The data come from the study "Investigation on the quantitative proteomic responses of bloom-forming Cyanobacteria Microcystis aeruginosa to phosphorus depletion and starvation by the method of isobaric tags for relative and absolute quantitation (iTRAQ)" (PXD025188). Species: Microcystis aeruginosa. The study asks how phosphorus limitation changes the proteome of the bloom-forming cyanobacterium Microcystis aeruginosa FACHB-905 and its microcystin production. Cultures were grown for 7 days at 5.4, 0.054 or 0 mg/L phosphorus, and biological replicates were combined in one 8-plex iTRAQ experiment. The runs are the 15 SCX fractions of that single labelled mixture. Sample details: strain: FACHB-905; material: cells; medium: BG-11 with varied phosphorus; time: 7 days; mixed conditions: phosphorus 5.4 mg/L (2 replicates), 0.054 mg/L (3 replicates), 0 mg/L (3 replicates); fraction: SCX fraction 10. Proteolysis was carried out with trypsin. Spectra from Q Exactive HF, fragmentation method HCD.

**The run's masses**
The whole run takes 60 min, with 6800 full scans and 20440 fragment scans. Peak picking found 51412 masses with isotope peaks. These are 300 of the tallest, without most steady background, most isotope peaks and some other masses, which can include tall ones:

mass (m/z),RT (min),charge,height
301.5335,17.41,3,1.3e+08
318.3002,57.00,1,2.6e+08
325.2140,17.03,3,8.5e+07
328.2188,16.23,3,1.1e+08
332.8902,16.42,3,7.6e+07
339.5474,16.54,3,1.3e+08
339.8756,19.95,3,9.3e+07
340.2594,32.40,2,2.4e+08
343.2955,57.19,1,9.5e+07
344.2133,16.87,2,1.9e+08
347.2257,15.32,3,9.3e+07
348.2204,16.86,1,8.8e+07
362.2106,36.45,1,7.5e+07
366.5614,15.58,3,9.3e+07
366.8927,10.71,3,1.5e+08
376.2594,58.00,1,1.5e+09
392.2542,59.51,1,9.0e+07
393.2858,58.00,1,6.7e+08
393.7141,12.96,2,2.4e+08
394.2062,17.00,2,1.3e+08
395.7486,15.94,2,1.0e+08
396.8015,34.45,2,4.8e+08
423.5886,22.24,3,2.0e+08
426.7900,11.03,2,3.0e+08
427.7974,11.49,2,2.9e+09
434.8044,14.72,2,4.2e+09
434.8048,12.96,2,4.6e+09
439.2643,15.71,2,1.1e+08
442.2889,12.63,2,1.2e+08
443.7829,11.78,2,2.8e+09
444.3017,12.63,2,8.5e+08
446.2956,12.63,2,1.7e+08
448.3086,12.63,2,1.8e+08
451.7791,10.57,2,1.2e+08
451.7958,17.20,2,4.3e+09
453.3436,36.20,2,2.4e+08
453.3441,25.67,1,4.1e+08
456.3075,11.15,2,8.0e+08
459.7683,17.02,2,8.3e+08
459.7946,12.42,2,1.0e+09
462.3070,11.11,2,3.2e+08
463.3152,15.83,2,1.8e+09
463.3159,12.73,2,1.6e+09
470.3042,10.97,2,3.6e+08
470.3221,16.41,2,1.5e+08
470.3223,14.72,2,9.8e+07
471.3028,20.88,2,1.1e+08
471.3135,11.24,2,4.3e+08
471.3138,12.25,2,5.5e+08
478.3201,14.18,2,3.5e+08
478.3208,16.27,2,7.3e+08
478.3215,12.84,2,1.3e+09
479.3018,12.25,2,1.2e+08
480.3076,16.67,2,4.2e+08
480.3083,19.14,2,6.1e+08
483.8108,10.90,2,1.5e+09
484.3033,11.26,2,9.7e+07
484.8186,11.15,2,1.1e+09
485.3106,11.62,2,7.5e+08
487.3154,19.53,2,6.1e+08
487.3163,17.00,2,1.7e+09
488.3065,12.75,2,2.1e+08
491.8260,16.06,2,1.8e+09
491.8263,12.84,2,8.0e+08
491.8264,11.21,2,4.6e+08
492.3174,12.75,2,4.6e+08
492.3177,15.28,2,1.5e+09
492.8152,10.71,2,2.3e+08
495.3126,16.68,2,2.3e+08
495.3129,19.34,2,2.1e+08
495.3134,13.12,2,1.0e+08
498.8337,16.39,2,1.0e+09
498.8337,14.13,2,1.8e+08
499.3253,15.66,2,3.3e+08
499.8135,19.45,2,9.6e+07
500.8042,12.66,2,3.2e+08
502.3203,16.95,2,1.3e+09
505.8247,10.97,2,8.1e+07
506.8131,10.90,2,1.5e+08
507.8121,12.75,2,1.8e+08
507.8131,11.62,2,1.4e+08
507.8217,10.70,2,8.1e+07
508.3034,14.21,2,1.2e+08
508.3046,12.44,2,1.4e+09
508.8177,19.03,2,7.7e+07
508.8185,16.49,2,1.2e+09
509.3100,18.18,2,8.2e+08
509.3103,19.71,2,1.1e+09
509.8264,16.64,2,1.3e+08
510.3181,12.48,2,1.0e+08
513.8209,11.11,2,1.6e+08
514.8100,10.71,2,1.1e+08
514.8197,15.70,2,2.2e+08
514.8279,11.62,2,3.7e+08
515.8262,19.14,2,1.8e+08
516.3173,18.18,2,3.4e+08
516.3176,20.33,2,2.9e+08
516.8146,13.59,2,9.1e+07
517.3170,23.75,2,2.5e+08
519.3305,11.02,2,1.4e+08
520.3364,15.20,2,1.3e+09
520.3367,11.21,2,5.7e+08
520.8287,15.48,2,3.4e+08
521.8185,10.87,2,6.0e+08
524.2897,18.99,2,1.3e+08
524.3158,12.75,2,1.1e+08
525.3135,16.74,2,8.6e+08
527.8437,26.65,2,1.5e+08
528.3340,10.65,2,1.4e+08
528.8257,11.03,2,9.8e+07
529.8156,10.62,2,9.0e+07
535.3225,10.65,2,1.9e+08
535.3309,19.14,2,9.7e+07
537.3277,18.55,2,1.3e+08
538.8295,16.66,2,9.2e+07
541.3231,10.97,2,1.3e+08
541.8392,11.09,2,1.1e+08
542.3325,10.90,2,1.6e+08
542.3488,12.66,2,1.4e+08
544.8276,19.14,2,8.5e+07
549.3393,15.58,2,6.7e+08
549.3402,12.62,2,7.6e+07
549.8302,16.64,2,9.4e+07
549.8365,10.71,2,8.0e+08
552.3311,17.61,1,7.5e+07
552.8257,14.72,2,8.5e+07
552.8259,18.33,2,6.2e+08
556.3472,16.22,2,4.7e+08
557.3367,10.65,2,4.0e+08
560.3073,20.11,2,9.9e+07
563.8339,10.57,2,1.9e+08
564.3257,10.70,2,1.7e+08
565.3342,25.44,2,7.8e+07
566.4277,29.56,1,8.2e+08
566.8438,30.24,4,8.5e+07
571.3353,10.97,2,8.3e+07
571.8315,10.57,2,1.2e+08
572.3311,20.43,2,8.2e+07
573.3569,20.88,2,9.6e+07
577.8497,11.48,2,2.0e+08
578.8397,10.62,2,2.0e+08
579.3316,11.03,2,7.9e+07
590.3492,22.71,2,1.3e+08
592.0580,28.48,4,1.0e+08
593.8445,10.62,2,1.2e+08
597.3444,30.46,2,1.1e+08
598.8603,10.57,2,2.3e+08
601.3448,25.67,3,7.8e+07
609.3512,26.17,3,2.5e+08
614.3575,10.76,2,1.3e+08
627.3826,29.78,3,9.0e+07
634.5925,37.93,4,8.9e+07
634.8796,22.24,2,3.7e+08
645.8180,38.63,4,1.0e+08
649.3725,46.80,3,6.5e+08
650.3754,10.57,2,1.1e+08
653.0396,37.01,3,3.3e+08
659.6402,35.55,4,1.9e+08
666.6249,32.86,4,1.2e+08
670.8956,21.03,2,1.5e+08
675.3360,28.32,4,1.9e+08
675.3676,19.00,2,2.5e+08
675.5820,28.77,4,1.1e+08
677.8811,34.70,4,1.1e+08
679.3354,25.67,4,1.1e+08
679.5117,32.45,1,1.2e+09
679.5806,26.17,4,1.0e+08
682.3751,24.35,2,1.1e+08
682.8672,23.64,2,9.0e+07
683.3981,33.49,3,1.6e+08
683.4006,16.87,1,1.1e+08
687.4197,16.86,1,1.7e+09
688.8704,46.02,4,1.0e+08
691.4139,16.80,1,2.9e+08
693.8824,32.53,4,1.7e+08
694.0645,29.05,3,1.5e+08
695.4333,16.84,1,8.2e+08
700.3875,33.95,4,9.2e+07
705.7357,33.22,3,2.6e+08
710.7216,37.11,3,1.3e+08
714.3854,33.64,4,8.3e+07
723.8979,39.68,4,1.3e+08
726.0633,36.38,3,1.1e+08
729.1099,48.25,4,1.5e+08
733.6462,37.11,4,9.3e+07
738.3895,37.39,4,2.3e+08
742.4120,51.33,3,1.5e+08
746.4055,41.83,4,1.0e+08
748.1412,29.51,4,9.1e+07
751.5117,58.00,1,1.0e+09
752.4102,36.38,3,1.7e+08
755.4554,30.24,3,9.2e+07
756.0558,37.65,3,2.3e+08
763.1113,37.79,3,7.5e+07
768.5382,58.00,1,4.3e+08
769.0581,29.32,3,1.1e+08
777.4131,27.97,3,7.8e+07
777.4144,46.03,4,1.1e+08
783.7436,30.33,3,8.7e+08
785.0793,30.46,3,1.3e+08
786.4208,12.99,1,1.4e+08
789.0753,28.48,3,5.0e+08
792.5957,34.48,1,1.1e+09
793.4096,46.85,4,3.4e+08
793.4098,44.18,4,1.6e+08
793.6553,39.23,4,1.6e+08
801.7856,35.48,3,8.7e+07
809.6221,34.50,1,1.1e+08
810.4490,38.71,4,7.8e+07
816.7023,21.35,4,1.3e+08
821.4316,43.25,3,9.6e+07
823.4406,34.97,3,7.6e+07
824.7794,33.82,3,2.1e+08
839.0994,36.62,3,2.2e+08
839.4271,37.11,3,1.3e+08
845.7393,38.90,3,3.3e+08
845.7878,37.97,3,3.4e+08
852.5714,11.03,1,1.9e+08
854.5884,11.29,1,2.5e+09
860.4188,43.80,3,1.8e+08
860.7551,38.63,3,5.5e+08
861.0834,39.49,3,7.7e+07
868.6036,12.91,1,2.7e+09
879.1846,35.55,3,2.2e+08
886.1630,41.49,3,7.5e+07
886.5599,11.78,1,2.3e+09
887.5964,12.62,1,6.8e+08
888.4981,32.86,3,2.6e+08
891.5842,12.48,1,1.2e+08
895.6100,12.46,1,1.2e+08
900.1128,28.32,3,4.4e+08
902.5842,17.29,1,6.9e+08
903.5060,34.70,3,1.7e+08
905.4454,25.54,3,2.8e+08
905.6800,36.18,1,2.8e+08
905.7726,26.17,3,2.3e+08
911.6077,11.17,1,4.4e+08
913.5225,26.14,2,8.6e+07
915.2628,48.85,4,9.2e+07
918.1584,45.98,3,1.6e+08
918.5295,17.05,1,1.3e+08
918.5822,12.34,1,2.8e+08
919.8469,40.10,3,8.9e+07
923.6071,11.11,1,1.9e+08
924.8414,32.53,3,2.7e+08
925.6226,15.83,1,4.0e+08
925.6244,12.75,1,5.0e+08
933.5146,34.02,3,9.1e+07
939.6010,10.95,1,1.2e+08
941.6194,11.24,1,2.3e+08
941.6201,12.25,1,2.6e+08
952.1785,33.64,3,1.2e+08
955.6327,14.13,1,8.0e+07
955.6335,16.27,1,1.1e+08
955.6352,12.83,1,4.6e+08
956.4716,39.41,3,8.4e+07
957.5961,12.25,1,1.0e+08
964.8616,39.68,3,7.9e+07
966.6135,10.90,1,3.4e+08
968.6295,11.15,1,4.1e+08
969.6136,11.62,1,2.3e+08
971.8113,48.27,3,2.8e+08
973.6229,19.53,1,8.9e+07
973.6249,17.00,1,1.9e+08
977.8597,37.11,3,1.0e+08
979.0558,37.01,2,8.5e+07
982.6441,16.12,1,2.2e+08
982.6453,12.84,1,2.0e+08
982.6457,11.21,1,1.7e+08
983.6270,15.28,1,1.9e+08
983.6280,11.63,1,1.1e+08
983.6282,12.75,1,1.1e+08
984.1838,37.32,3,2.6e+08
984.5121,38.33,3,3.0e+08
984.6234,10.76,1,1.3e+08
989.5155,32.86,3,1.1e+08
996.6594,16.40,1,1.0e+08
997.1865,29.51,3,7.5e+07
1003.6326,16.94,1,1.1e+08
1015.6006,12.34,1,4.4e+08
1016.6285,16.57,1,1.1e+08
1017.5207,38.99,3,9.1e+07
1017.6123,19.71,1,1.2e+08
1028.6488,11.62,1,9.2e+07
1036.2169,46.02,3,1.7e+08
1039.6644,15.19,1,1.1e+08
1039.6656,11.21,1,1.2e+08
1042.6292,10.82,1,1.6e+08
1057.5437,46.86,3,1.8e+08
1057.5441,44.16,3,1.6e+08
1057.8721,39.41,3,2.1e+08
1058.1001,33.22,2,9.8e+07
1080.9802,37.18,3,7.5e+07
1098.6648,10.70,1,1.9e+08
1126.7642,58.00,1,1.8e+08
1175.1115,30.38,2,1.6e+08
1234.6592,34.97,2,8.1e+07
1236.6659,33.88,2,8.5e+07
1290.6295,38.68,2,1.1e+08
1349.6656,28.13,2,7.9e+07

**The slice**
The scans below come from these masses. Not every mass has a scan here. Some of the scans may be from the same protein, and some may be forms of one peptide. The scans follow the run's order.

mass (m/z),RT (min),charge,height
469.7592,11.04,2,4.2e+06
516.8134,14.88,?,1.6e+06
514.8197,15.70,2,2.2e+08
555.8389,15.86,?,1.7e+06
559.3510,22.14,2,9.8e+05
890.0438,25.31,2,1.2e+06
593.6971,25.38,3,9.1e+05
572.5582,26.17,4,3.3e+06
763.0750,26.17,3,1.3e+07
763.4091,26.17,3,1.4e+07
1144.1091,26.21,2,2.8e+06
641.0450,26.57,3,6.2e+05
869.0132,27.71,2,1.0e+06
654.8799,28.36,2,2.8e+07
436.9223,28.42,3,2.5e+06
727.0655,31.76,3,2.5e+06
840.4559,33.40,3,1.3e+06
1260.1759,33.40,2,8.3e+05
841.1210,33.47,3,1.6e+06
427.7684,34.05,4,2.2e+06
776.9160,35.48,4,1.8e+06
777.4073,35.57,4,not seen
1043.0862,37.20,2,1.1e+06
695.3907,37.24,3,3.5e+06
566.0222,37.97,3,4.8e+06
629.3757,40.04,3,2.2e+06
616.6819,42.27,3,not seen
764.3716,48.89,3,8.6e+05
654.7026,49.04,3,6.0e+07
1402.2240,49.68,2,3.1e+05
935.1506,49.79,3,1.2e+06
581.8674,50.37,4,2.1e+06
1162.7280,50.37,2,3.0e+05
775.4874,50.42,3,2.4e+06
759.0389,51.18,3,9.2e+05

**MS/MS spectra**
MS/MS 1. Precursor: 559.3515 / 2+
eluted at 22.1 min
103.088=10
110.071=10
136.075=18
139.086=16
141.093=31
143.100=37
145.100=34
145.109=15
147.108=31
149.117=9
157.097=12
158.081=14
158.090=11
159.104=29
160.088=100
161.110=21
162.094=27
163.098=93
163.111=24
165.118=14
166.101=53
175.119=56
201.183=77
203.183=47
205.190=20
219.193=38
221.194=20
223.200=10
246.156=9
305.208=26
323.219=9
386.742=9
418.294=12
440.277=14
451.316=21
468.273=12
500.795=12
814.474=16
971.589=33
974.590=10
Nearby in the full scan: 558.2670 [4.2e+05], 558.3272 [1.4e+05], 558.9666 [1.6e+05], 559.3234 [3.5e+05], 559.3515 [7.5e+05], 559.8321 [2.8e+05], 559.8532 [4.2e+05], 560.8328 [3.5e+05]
Annotated peaks:
158.090: y1-NH3
175.119: y1
246.156: y2
First choice: (+304.21)-GGVALAVAR, 0.90
Source protein: Signal recognition particle receptor FtsY (ftsY, B0JNC6)

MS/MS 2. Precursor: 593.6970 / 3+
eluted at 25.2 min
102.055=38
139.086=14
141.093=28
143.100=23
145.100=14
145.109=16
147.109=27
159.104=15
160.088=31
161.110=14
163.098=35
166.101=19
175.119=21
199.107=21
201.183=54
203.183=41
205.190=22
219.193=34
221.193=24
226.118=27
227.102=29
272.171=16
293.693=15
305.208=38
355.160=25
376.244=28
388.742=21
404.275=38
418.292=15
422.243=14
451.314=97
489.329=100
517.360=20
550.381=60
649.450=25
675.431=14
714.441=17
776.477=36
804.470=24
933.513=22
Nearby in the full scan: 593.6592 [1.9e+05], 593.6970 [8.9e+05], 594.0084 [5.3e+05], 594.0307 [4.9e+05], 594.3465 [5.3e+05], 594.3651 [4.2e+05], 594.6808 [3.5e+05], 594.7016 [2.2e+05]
Annotated peaks:
102.055: Imm-E
305.208: cleaved tag
355.160: int(PQE)
376.244: b1
451.314: y1
489.329: b2
550.381: y2
649.450: y3
714.441: b4
First choice: (+304.21)-ALPQESTVVVK(+304.21), 0.99
Source protein: Large ribosomal subunit protein uL24 (rplX, B0JHZ2)

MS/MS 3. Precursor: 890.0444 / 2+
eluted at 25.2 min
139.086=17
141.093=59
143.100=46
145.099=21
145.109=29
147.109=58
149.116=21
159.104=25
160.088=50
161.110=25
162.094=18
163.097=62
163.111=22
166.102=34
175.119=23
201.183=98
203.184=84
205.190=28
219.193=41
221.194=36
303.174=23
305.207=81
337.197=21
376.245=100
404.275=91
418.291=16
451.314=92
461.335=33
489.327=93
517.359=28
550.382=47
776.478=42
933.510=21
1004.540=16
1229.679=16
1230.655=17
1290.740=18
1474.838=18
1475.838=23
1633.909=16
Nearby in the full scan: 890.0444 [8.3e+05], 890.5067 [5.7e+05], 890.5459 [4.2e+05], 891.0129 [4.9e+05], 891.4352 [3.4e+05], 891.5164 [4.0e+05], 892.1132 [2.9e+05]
Same neutral mass as scan 2, in a different charge state and at about the same time. Shared peaks include that scan's b1, b2, y1 and y2.
Annotated peaks:
305.207: cleaved tag
376.245: b1
451.314: y1
461.335: a2
489.327: b2
550.382: y2
1229.679: b9
1290.740: y9
First choice: (+304.21)-ALPQESTVVVK(+304.21), 0.90
Source protein: Large ribosomal subunit protein uL24 (rplX, B0JHZ2)

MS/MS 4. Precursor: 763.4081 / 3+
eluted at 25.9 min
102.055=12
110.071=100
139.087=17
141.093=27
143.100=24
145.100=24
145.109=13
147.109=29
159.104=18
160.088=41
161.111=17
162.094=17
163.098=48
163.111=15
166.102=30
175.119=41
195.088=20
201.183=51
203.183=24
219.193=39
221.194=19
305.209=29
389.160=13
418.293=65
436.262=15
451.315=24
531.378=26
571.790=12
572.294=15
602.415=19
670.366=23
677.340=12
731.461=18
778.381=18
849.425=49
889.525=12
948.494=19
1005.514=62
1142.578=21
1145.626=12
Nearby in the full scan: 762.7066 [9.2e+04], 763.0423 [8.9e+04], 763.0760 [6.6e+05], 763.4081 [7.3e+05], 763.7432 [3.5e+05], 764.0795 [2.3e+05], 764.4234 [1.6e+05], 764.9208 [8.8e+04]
Annotated peaks:
102.055: Imm-E
110.071: Imm-H
175.119: y1
195.088: int(HG)
389.160: y3-NH3
418.293: b1
531.378: b2
571.790: y11^2
572.294: y11^2 13C
602.415: b3
670.366: b11^2
677.340: y6
731.461: b4
778.381: y7
849.425: y8
889.525: b6
948.494: y9
1005.514: y10
1142.578: y11
First choice: (+304.21)-IIAETGAGQHGVATATVC(+57.02)AR with an M+1 precursor, 0.99
Source protein: Tryptophan synthase beta chain (trpB, B0JWC0)

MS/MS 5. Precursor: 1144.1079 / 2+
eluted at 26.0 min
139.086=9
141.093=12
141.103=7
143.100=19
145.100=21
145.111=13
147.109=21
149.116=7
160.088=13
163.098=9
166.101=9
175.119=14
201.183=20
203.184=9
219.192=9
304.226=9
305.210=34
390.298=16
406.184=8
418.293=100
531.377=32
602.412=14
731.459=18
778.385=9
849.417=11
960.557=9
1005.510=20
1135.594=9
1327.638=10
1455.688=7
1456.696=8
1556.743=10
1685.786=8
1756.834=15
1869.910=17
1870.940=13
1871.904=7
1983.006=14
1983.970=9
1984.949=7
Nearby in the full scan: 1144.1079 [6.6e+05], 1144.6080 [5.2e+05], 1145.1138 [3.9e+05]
Annotated peaks:
175.119: y1
305.210: cleaved tag
390.298: a1
406.184: y3
418.293: b1
531.377: b2
602.412: b3
731.459: b4
778.385: y7
849.417: y8
960.557: b7
1005.510: y10
1135.594: p-NH3^2
1327.638: y13
1455.688: y15
1456.696: y15 13C
1556.743: y16
1685.786: y17
1756.834: y18
1869.910: y19
First choice: (+304.21)-IIAETGAGQHGVATATVC(+57.02)AR, 0.99
Source protein: Tryptophan synthase beta chain (trpB, B0JWC0)

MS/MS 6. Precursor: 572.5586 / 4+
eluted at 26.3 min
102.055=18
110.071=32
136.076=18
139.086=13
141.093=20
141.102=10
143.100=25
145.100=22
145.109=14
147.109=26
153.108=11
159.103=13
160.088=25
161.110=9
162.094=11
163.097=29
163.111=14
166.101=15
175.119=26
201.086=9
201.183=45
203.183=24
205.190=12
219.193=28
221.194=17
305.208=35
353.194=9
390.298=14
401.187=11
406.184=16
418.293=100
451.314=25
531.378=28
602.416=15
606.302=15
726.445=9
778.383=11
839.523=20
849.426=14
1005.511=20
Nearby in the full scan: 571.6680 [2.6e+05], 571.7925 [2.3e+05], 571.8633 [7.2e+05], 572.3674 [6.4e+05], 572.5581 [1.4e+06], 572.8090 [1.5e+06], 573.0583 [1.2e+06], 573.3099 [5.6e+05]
The same neutral mass as scan 5, in a different charge state and at about the same time. Recurring here: scan 5's b1, b2, b3, y1, y3, y7, y8 and y10.
Annotated peaks:
102.055: Imm-E
110.071: Imm-H
175.119: y1
390.298: a1
406.184: y3
418.293: b1
531.378: b2
602.416: b3
606.302: y5
778.383: y7
849.426: y8
1005.511: y10
First choice: (+304.21)-IIAETGAGQHGVATATVC(+57.02)AR, 0.90
Source protein: Tryptophan synthase beta chain (trpB, B0JWC0)

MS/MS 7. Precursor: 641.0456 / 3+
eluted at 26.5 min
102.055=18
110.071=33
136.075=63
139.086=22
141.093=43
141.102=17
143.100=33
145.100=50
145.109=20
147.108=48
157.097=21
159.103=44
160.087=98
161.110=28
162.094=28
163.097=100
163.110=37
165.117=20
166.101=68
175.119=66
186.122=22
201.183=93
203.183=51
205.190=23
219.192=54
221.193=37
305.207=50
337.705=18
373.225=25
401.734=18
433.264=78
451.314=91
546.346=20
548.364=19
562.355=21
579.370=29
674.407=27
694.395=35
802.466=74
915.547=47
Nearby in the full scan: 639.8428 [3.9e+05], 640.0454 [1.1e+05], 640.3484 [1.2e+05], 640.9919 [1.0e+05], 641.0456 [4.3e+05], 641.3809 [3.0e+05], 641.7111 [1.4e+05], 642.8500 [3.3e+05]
Annotated peaks:
305.207: cleaved tag
433.264: b1
451.314: y1
546.346: b2
579.370: y2
674.407: b3
694.395: y3
802.466: b5
915.547: b6
First choice: (+304.21)-QIQAGLVNVDQK(+304.21), 0.99
Source protein: Triosephosphate isomerase (tpi, B0JSQ7)

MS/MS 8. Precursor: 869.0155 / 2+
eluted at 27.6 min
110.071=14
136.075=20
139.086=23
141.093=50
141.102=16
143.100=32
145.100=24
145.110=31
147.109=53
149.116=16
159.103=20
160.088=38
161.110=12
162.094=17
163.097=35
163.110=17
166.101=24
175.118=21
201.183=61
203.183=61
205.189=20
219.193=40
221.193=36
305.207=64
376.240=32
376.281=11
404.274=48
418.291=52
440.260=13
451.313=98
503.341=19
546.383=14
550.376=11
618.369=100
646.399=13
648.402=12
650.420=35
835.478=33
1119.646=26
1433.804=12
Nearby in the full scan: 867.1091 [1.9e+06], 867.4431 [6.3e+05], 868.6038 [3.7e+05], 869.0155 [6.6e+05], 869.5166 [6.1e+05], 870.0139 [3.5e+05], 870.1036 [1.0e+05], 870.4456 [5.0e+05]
Annotated peaks:
305.207: cleaved tag
376.281: a1
404.274: b1
451.313: y1
503.341: b2
550.376: y2
618.369: b3
1119.646: y7
First choice: (+304.21)-VVDPEETLVK(+304.21), 0.99
Source protein: ATP-dependent 6-phosphofructokinase (pfkA, B0JY55)

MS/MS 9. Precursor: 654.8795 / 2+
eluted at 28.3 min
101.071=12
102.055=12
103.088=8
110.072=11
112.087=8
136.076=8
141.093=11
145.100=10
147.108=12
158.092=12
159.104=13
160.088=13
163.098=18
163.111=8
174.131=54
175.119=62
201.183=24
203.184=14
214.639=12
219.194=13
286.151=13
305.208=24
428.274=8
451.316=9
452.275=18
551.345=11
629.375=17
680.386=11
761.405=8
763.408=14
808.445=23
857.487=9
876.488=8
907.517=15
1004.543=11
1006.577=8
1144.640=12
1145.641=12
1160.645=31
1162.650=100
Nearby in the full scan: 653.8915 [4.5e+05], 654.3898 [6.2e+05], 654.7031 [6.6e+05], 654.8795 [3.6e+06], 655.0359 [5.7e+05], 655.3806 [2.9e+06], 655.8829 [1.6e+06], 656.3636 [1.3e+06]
Annotated peaks:
101.071: Imm-Q
102.055: Imm-E
112.087: Imm-R-NH3
158.092: y1-NH3
175.119: y1
286.151: y2-NH3
305.208: cleaved tag
452.275: b1
551.345: b2
629.375: y5
680.386: b3
808.445: b4
857.487: y7
907.517: b5
1006.577: b6
First choice: (+304.21)-FVEQVVQR, 0.99
Source protein: Phycobilisome rod-core linker polypeptide (cpcG, B0JVR3)

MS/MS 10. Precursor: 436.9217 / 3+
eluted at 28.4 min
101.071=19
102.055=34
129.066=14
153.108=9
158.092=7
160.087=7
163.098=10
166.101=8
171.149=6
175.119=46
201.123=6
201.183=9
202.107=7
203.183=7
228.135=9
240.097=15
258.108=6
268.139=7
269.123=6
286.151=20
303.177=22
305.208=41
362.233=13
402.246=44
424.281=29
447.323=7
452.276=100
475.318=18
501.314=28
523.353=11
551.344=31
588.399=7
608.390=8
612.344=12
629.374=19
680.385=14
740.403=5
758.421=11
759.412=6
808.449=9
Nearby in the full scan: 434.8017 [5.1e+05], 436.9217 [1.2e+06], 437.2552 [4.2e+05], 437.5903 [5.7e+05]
Same neutral mass as scan 9, in a different charge state and at about the same time. The peaks in common include scan 9's b1, b2, b3, b4, y1 and y5.
Annotated peaks:
101.071: Imm-Q
102.055: Imm-E
158.092: y1-NH3
175.119: y1
228.135: int(QV)
240.097: int(EQ-H2O)
258.108: int(EQ)
286.151: y2-NH3
303.177: y2
402.246: y3
424.281: a1
452.276: b1
501.314: y4
523.353: a2
551.344: b2
612.344: y5-NH3
629.374: y5
680.385: b3
740.403: y6-H2O
758.421: y6
808.449: b4
First choice: (+304.21)-FVEQVVQR, 0.99
Source protein: Phycobilisome rod-core linker polypeptide (cpcG, B0JVR3)

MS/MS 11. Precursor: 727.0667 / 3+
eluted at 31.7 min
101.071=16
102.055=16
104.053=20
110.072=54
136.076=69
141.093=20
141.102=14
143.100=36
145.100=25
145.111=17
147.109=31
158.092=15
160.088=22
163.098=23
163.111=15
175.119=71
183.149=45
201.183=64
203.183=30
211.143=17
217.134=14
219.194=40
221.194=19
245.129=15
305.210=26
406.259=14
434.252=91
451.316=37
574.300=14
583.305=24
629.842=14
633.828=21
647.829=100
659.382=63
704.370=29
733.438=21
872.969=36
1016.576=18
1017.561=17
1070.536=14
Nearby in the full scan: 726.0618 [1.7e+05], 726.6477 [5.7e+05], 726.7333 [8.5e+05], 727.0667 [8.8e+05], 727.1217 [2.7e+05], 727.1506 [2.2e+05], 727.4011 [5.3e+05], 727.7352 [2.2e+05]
Annotated peaks:
101.071: Imm-Q
102.055: Imm-E
158.092: y1-NH3
175.119: y1
305.210: cleaved tag
406.259: a1
434.252: b1
629.842: y11^2
659.382: y6
872.969: y15^2
First choice: (+304.21)-EPFLESQLRN(+0.98)GQLSVR with an M+1 precursor, 0.50; or other, 0.50
Source protein: Phycobilisome rod-core linker polypeptide (cpcG, B0JVR3), if the peptide is right

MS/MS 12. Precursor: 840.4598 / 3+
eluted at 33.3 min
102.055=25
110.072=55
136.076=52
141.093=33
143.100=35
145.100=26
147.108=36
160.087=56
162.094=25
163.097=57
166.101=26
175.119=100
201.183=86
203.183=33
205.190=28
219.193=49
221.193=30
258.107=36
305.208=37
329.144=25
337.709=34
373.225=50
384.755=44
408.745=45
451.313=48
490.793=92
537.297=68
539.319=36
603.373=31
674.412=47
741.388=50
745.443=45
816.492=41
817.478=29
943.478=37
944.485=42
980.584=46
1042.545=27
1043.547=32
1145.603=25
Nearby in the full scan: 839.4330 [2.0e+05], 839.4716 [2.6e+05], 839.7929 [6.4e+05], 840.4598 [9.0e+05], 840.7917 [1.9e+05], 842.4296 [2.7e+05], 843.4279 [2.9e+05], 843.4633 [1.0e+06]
Annotated peaks:
136.076: Imm-Y
175.119: y1
384.755: b4^2
490.793: b6^2
539.319: b7^2
980.584: b6
First choice: (+304.21)-RPIPPDPVYNSC(+57.02)LVSMTIR, 0.60; or other, 0.40
Source protein: Small ribosomal subunit protein uS7 (rpsG, B0JSE2), if the peptide is right

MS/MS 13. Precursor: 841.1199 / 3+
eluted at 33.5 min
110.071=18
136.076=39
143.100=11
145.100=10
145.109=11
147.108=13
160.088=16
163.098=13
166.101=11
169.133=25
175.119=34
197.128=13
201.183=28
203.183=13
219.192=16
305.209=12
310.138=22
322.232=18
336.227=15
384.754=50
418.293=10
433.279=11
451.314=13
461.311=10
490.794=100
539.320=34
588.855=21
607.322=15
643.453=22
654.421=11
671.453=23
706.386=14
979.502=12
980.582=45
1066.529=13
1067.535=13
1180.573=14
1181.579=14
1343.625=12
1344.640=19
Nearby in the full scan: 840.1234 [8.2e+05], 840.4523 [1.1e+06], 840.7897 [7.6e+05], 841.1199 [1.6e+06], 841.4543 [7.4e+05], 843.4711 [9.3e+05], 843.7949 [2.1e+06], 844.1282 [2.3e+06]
Annotated peaks:
136.076: Imm-Y
169.133: int(PV-CO)
175.119: y1
197.128: int(PV)
310.138: int(PPD)
336.227: b3^2
384.754: b4^2
433.279: b5^2
461.311: b1
490.794: b6^2
539.320: b7^2
588.855: b8^2
607.322: y5
643.453: a3
654.421: b3-NH3
671.453: b3
706.386: y6
979.502: y8
980.582: b6
1066.529: y9
1067.535: y9 13C
1180.573: y10
1181.579: y10 13C
1343.625: y11
1344.640: y11 13C
First choice: (+304.21)-RPIPPDPVYNSC(+57.02)LVSMTIR with an M+2 precursor, 0.98
Source protein: Small ribosomal subunit protein uS7 (rpsG, B0JSE2)

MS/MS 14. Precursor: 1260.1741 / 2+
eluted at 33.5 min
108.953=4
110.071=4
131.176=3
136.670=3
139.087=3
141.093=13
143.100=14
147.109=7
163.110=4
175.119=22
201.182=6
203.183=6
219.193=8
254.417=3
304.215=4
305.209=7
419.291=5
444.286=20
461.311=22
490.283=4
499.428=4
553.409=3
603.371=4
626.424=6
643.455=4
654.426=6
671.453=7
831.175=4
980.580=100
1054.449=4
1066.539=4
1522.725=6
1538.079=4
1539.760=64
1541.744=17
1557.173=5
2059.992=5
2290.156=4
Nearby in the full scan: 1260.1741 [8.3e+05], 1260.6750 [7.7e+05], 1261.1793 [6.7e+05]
Annotated peaks:
175.119: y1
461.311: b1
643.455: a3
654.426: b3-NH3
671.453: b3
980.580: b6
1066.539: y9
1522.725: y13-NH3
1539.760: y13
First choice: (+304.21)-RPIPPDPVYNSC(+57.02)LVSMTIR, 0.90
Source protein: Small ribosomal subunit protein uS7 (rpsG, B0JSE2)

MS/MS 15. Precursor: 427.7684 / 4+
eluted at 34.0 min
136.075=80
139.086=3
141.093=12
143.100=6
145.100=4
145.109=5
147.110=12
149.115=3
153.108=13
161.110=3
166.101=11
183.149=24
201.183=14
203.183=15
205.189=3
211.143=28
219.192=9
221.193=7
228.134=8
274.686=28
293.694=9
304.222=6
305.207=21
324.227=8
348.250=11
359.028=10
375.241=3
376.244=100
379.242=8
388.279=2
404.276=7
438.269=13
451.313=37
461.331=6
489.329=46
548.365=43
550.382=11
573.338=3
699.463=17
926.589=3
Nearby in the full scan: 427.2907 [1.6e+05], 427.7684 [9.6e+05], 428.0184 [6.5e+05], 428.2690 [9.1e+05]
Annotated peaks:
136.075: Imm-Y
183.149: int(IP-CO)
211.143: int(IP)
228.134: int(LN)
274.686: y2^2
305.207: cleaved tag
324.227: int(IPL)
348.250: a1
376.244: b1
438.269: int(PLLN)
451.313: y1
461.331: a2
489.329: b2
548.365: y2
699.463: b4
926.589: b6
First choice: (+304.21)-AIPLLNYAPK(+304.21), 0.99
Source protein: Phycobilisome rod-core linker polypeptide (cpcG, B0JVR3)

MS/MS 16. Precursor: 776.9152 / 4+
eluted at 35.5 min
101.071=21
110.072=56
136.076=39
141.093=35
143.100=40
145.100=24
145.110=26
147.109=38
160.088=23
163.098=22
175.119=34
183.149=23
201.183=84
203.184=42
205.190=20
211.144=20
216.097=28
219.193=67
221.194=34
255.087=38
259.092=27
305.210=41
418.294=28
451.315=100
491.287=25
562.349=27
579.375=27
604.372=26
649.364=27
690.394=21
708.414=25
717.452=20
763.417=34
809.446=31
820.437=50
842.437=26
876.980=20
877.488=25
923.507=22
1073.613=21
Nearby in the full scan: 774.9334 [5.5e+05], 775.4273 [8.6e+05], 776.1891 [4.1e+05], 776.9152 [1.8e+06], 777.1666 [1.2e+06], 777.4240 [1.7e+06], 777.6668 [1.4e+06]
Annotated peaks:
101.071: Imm-Q
110.072: Imm-H
305.210: cleaved tag
451.315: y1
491.287: b1
562.349: y2-NH3
579.375: y2
604.372: b2
649.364: b8^2
690.394: y3-H2O
708.414: y3
717.452: b3
763.417: b10^2
820.437: b11^2
876.980: b12^2
877.488: b12^2 13C
923.507: y5
1073.613: b6
First choice: (+304.21)-WLLVQEHSVENLDGSGLSQEQK(+304.21), 0.99
Source protein: Glycosyl hydrolase family 57 (MAE_57810, B0JI41)

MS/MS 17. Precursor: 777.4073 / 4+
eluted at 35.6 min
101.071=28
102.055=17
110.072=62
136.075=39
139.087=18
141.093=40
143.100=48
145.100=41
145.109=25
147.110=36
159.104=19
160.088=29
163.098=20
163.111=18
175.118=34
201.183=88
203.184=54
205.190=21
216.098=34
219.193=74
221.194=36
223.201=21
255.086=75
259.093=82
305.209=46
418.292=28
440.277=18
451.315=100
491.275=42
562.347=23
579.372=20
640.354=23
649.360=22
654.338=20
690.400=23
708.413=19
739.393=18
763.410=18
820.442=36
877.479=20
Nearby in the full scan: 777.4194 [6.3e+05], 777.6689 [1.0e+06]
Annotated peaks:
101.071: Imm-Q
102.055: Imm-E
110.072: Imm-H
305.209: cleaved tag
451.315: y1
562.347: y2-NH3
579.372: y2
640.354: b8-H2O^2
649.360: b8^2
690.400: y3-H2O
708.413: y3
763.410: b10^2
820.442: b11^2
First choice: (+304.21)-WLLVQEHSVENLDGSGLSQ(+0.98)EQK(+304.21) with an M+1 precursor, 0.25; or (+304.21)-WLLVQEHSVEN(+0.98)LDGSGLSQ(+0.98)EQK(+304.21), 0.25; or (+304.21)-WLLVQEHSVEN(+0.98)LDGSGLSQEQK(+304.21) with an M+1 precursor, 0.20; or other, 0.30
Deamidation and a 13C precursor both add about 1 Da.
Source protein: Glycosyl hydrolase family 57 (MAE_57810, B0JI41), if the peptide is right

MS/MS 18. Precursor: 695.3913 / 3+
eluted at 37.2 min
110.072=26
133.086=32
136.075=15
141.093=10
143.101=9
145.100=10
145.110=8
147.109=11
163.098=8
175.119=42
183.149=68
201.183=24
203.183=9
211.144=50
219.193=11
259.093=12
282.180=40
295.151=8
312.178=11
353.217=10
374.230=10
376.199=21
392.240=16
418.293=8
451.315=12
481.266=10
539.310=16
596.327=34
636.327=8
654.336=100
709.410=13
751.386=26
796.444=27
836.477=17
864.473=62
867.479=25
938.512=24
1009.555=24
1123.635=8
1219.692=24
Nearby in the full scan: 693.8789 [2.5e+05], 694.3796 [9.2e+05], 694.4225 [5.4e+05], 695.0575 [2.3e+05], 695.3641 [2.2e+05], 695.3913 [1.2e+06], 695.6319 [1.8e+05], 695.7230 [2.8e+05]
Annotated peaks:
110.072: Imm-H
175.119: y1
183.149: int(PI-CO)
211.144: int(PI)
282.180: int(PLA)
295.151: y2-NH3
312.178: y2
353.217: int(PLAA)
392.240: b1
539.310: b2
596.327: y5
636.327: b3-H2O
654.336: b3
709.410: y6
751.386: b4
796.444: y7
836.477: a5
864.473: b5
867.479: y8
938.512: y9
1009.555: y10
1219.692: y12
First choice: (+304.21)-SFDPIPLAAASLGQVHR with an M+1 precursor, 0.99
Source protein: Protein kinase domain-containing protein (MAE_44640, B0JTI3)

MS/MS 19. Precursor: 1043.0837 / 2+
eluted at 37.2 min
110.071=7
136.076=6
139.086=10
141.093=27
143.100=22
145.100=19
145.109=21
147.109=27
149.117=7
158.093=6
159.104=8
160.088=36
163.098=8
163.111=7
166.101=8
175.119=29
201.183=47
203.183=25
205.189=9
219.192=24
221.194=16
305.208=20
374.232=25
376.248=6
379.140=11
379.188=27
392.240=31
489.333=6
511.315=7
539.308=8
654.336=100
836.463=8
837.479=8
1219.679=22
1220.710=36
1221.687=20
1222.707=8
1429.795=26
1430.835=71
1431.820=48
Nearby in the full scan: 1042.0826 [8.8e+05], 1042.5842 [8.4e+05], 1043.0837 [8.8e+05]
Annotated peaks:
110.071: Imm-H
158.093: y1-NH3
175.119: y1
305.208: cleaved tag
392.240: b1
511.315: a2
539.308: b2
654.336: b3
1219.679: y12
First choice: (+304.21)-SFDPIPLAAASLGQVHR with an M+2 precursor, 0.70; or other, 0.30
Source protein: Protein kinase domain-containing protein (MAE_44640, B0JTI3), if the peptide is right

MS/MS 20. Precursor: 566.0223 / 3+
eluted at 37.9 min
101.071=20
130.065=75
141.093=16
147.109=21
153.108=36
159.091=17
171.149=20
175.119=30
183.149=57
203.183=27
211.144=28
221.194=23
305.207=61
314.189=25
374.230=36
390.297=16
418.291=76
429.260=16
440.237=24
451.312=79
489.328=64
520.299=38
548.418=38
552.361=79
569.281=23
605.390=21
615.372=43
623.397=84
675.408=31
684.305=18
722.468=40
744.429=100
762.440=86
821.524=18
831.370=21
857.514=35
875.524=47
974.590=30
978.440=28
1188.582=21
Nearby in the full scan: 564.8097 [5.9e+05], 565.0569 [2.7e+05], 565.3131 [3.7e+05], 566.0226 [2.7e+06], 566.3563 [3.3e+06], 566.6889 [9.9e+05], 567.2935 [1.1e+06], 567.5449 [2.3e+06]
Annotated peaks:
159.091: Imm-W
390.297: a1
418.291: b1
451.312: y1
489.328: b2
552.361: y2
605.390: y3-H2O
623.397: y3
675.408: b3
722.468: y4
744.429: b4-H2O
762.440: b4
821.524: y5
857.514: b5-H2O
875.524: b5
974.590: b6
First choice: (+304.21)-IAWSIVVATK(+304.21), 0.99
Source protein: Phycobilisome rod-core linker polypeptide (cpcG, B0JVR3)

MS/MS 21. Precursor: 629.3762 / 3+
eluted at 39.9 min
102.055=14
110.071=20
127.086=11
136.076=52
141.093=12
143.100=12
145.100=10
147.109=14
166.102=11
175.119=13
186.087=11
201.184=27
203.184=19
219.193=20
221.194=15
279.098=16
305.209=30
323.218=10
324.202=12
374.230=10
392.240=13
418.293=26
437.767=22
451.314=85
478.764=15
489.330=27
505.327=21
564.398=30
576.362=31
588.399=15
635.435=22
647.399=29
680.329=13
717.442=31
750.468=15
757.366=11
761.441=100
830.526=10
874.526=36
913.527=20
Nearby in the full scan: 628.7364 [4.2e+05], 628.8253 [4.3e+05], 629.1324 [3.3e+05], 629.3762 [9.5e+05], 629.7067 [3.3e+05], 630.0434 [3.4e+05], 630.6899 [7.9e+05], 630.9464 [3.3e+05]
Annotated peaks:
136.076: Imm-Y
186.087: int(AN)
279.098: int(YD)
305.209: cleaved tag
392.240: b1
451.314: y1
505.327: b2
564.398: y2
576.362: b3
635.435: y3
647.399: b4
750.468: y4
761.441: b5
874.526: b6
913.527: y5
First choice: (+304.21)-SLAANIVYDALK(+304.21), 0.99
Source protein: Small ribosomal subunit protein uS7 (rpsG, B0JSE2)

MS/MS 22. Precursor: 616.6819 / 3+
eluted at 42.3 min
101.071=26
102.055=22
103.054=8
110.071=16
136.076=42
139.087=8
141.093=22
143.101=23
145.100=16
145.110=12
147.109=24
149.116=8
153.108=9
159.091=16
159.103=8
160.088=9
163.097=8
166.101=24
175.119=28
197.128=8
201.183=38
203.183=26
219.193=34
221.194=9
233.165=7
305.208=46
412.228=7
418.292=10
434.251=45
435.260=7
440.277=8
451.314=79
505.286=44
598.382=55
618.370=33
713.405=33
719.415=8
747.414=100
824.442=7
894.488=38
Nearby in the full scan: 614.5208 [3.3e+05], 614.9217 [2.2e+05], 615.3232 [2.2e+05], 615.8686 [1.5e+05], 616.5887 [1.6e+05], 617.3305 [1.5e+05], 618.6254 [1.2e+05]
Annotated peaks:
101.071: Imm-Q
102.055: Imm-E
305.208: cleaved tag
412.228: y4-H2O^2
434.251: b1
451.314: y1
505.286: b2
598.382: y2
618.370: b3
713.405: y3
719.415: a4
747.414: b4
824.442: y4-NH3
894.488: b5
First choice: (+304.21)-EALEFLQDFK(+304.21), 0.99
Source protein: Triosephosphate isomerase (tpi, B0JSQ7)

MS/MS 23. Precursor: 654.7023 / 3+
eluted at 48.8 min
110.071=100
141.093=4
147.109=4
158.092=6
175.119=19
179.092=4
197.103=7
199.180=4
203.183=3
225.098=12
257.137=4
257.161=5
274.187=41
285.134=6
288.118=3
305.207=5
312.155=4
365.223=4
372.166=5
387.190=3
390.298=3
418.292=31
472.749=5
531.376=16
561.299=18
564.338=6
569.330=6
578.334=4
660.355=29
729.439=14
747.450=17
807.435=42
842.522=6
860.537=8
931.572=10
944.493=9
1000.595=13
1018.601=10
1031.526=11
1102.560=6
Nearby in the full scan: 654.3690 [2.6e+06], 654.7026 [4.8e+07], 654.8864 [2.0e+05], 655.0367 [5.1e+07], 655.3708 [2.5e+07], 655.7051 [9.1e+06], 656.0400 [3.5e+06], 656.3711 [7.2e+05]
Annotated peaks: -
First choice: not identified

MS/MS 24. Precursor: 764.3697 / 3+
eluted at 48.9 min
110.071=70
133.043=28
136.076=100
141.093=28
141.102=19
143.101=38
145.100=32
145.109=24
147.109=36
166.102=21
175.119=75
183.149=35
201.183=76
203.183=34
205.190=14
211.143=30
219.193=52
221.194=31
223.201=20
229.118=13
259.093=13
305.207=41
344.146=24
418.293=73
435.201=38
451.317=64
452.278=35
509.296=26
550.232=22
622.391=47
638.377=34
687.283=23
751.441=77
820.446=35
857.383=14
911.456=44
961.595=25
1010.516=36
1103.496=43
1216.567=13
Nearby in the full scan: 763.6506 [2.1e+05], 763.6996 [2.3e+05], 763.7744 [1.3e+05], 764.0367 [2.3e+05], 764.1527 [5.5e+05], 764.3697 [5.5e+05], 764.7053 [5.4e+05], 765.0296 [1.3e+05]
Annotated peaks:
110.071: Imm-H
133.043: Imm-C(cam)
136.076: Imm-Y
175.119: y1
344.146: y5^2
435.201: y3
452.278: b1
509.296: b2
550.232: y4
622.391: b3
687.283: y5
751.441: b4
857.383: y7
911.456: b5
1010.516: b6
1103.496: y9-CH4SO
1216.567: y10-CH4SO
First choice: (+304.21)-FGLEC(+57.02)VIYM(+15.99)GIHDMER with an M+1 precursor, 0.99
Source protein: Tryptophan synthase beta chain (trpB, B0JWC0)

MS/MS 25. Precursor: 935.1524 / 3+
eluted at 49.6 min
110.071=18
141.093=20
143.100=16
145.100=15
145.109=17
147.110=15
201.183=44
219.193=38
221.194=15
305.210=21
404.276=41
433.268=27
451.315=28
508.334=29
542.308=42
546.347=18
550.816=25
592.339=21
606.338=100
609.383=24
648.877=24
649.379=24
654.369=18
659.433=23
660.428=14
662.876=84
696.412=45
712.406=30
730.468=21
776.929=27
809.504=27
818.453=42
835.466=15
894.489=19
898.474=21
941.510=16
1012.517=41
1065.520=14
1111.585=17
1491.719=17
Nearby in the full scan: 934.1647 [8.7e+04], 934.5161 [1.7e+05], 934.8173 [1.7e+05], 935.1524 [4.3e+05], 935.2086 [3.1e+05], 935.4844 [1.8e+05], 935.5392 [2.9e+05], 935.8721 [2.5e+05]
Annotated peaks:
305.210: cleaved tag
404.276: b1
835.466: y7
898.474: b5
1012.517: b6
1065.520: y9
1111.585: b7
1491.719: y13
First choice: (+304.21)-VYTTENVLSPTDLDDLIEAAYR with an M+1 precursor, 0.90
Source protein: Phycobilisome rod-core linker polypeptide (cpcG, B0JVR3)

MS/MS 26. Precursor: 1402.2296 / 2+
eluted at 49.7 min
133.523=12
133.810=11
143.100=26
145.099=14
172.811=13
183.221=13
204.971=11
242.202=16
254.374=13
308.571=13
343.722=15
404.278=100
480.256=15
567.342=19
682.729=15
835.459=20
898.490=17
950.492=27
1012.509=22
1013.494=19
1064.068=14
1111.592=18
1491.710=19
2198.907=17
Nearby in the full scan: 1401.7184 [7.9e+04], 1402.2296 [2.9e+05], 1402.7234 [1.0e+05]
Annotated peaks:
404.278: b1
480.256: y4
567.342: b2
835.459: y7
898.490: b5
950.492: y8
1012.509: b6
1111.592: b7
1491.710: y13
First choice: (+304.21)-VYTTENVLSPTDLDDLIEAAYR with an M+1 precursor, 0.90
Source protein: Phycobilisome rod-core linker polypeptide (cpcG, B0JVR3)

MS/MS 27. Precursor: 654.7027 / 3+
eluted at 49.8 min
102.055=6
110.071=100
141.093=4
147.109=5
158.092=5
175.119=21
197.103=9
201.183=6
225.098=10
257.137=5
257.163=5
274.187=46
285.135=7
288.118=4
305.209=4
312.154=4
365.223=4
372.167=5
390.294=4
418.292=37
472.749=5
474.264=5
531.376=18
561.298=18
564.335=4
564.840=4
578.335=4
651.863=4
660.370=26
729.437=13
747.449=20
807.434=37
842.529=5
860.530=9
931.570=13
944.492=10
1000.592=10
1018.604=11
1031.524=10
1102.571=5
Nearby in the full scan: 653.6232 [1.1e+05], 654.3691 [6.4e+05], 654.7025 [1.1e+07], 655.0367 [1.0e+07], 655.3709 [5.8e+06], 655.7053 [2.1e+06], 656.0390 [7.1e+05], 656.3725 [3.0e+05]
Annotated peaks: -
First choice: no confident match

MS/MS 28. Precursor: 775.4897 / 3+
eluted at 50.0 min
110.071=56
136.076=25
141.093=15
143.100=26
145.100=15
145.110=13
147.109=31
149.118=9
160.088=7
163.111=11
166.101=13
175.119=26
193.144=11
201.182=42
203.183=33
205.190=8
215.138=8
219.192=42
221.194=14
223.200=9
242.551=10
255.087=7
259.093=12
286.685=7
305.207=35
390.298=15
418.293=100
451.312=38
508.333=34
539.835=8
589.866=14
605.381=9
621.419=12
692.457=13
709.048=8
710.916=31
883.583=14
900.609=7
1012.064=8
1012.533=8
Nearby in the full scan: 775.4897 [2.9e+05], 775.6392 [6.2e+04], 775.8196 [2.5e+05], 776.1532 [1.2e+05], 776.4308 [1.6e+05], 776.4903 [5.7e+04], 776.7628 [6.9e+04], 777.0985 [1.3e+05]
Annotated peaks:
110.071: Imm-H
215.138: int(TL)
305.207: cleaved tag
390.298: a1
418.293: b1
451.312: y1
508.333: y2
589.866: b9^2
621.419: y3
692.457: y4
710.916: b11^2
883.583: b6
First choice: (+304.21)-IPLALAHGTLEVLALGK(+304.21), 0.99
Source protein: Squalene/phytoene synthase (MAE_33550, B0JM92)

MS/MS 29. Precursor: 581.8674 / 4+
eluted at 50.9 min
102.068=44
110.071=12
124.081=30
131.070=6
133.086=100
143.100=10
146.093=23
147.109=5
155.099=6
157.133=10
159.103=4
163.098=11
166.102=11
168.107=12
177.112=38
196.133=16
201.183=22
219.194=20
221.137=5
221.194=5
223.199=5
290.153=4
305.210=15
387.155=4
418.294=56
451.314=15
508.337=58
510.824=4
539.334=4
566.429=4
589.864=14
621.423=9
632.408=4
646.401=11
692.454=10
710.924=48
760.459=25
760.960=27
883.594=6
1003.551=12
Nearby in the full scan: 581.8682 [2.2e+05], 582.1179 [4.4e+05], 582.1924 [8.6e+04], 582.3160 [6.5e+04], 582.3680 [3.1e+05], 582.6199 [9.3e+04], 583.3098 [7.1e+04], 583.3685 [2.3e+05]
Same neutral mass as scan 28, at another charge. Shared peaks include scan 28's b1, b6, b9^2, b11^2, y1, y2, y3 and y4.
Annotated peaks:
110.071: Imm-H
305.210: cleaved tag
418.294: b1
451.314: y1
508.337: y2
510.824: b7^2
539.334: b8^2
589.864: b9^2
621.423: y3
646.401: b10^2
692.454: y4
710.924: b11^2
760.459: b12^2
760.960: b12^2 13C
883.594: b6
First choice: (+304.21)-IPLALAHGTLEVLALGK(+304.21), 0.99
Source protein: Squalene/phytoene synthase (MAE_33550, B0JM92)

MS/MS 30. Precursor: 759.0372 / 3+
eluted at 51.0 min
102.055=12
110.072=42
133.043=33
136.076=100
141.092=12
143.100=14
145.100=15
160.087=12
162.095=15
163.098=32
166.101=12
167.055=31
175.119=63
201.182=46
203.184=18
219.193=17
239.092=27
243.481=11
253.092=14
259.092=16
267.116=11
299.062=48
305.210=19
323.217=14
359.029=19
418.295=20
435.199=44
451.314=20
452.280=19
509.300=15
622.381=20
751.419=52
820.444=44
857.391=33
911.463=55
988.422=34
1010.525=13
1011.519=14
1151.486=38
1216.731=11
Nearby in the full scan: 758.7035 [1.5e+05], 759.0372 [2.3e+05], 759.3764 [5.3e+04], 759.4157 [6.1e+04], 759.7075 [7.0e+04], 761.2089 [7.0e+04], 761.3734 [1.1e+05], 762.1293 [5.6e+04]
Annotated peaks:
102.055: Imm-E
110.072: Imm-H
133.043: Imm-C(cam)
136.076: Imm-Y
175.119: y1
253.092: int(HD)
305.210: cleaved tag
435.199: y3
452.280: b1
509.300: b2
622.381: b3
751.419: b4
857.391: y7
911.463: b5
988.422: y8
1010.525: b6
1151.486: y9
First choice: (+304.21)-FGLEC(+57.02)VIYMGIHDMER with an M+1 precursor, 0.99
Source protein: Tryptophan synthase beta chain (trpB, B0JWC0)

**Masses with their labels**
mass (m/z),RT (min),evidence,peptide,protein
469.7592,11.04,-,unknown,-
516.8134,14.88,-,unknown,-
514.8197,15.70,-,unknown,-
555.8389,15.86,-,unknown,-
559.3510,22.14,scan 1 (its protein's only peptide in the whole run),(+304.21)-GGVALAVAR,ftsY (rests on one peptide)
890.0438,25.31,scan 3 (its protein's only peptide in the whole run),(+304.21)-ALPQESTVVVK(+304.21),rplX (rests on one peptide)
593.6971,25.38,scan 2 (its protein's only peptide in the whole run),(+304.21)-ALPQESTVVVK(+304.21),rplX (rests on one peptide)
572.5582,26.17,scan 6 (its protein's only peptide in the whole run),(+304.21)-IIAETGAGQHGVATATVC(+57.02)AR,trpB (rests on one peptide)
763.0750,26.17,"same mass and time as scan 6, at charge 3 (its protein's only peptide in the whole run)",(+304.21)-IIAETGAGQHGVATATVC(+57.02)AR,trpB (rests on one peptide)
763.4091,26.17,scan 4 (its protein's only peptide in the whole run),(+304.21)-IIAETGAGQHGVATATVC(+57.02)AR with an M+1 precursor,trpB (rests on one peptide)
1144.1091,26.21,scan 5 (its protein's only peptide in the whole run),(+304.21)-IIAETGAGQHGVATATVC(+57.02)AR,trpB (rests on one peptide)
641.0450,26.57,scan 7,(+304.21)-QIQAGLVNVDQK(+304.21),tpi
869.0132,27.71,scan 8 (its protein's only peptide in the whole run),(+304.21)-VVDPEETLVK(+304.21),pfkA (rests on one peptide)
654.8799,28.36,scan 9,(+304.21)-FVEQVVQR,cpcG
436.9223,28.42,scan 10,(+304.21)-FVEQVVQR,cpcG
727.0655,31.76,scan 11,(+304.21)-EPFLESQLRN(+0.98)GQLSVR with an M+1 precursor (uncertain),"cpcG, if the peptide is right"
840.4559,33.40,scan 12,(+304.21)-RPIPPDPVYNSC(+57.02)LVSMTIR (uncertain),"rpsG, if the peptide is right"
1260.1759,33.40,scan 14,(+304.21)-RPIPPDPVYNSC(+57.02)LVSMTIR,rpsG
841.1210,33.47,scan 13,(+304.21)-RPIPPDPVYNSC(+57.02)LVSMTIR with an M+2 precursor,rpsG
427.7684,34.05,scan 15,(+304.21)-AIPLLNYAPK(+304.21),cpcG
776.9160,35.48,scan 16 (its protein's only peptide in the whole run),(+304.21)-WLLVQEHSVENLDGSGLSQEQK(+304.21),Glycosyl hydrolase family 57 (B0JI41) (rests on one peptide)
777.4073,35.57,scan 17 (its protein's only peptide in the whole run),(+304.21)-WLLVQEHSVENLDGSGLSQ(+0.98)EQK(+304.21) with an M+1 precursor (only a guess),"Glycosyl hydrolase family 57 (B0JI41), if the peptide is right (rests on one peptide)"
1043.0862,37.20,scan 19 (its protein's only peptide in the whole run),(+304.21)-SFDPIPLAAASLGQVHR with an M+2 precursor (uncertain),"Protein kinase domain-containing protein (B0JTI3), if the peptide is right (rests on one peptide)"
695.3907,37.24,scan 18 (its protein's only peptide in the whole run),(+304.21)-SFDPIPLAAASLGQVHR with an M+1 precursor,Protein kinase domain-containing protein (B0JTI3) (rests on one peptide)
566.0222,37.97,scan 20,(+304.21)-IAWSIVVATK(+304.21),cpcG
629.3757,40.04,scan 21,(+304.21)-SLAANIVYDALK(+304.21),rpsG
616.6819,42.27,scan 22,(+304.21)-EALEFLQDFK(+304.21),tpi
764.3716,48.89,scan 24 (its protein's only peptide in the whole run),(+304.21)-FGLEC(+57.02)VIYM(+15.99)GIHDMER with an M+1 precursor,trpB (rests on one peptide)
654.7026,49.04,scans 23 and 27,unknown,-
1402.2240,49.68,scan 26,(+304.21)-VYTTENVLSPTDLDDLIEAAYR with an M+1 precursor,cpcG
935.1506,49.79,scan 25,(+304.21)-VYTTENVLSPTDLDDLIEAAYR with an M+1 precursor,cpcG
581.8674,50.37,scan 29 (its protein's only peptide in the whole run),(+304.21)-IPLALAHGTLEVLALGK(+304.21),Squalene/phytoene synthase (B0JM92) (rests on one peptide)
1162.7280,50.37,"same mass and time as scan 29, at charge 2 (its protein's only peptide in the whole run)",(+304.21)-IPLALAHGTLEVLALGK(+304.21),Squalene/phytoene synthase (B0JM92) (rests on one peptide)
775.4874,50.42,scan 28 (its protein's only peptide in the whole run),(+304.21)-IPLALAHGTLEVLALGK(+304.21),Squalene/phytoene synthase (B0JM92) (rests on one peptide)
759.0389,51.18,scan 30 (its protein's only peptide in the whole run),(+304.21)-FGLEC(+57.02)VIYMGIHDMER with an M+1 precursor,trpB (rests on one peptide)

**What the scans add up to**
- Scans 4, 5, 6, 24 and 30: 2 peptides of Tryptophan synthase beta chain (trpB, B0JWC0). These scans cover residues 127-162 of its 415 residues.
- Scans 7 and 22: 2 peptides of Triosephosphate isomerase (tpi, B0JSQ7). These scans cover residues 7-16 and 136-147 of its 230 residues.
- Scans 9, 10, 15, 20, 25 and 26: 4 peptides of Phycobilisome rod-core linker polypeptide (cpcG, B0JVR3). These scans cover residues 2-11, 30-51, 103-110 and 123-132 of its 250 residues. Scan 11 may belong here too.
- Scans 13, 14 and 21: 2 peptides of Small ribosomal subunit protein uS7 (rpsG, B0JSE2). These scans cover residues 10-28 and 37-48 of its 156 residues. Scan 12 may belong here too.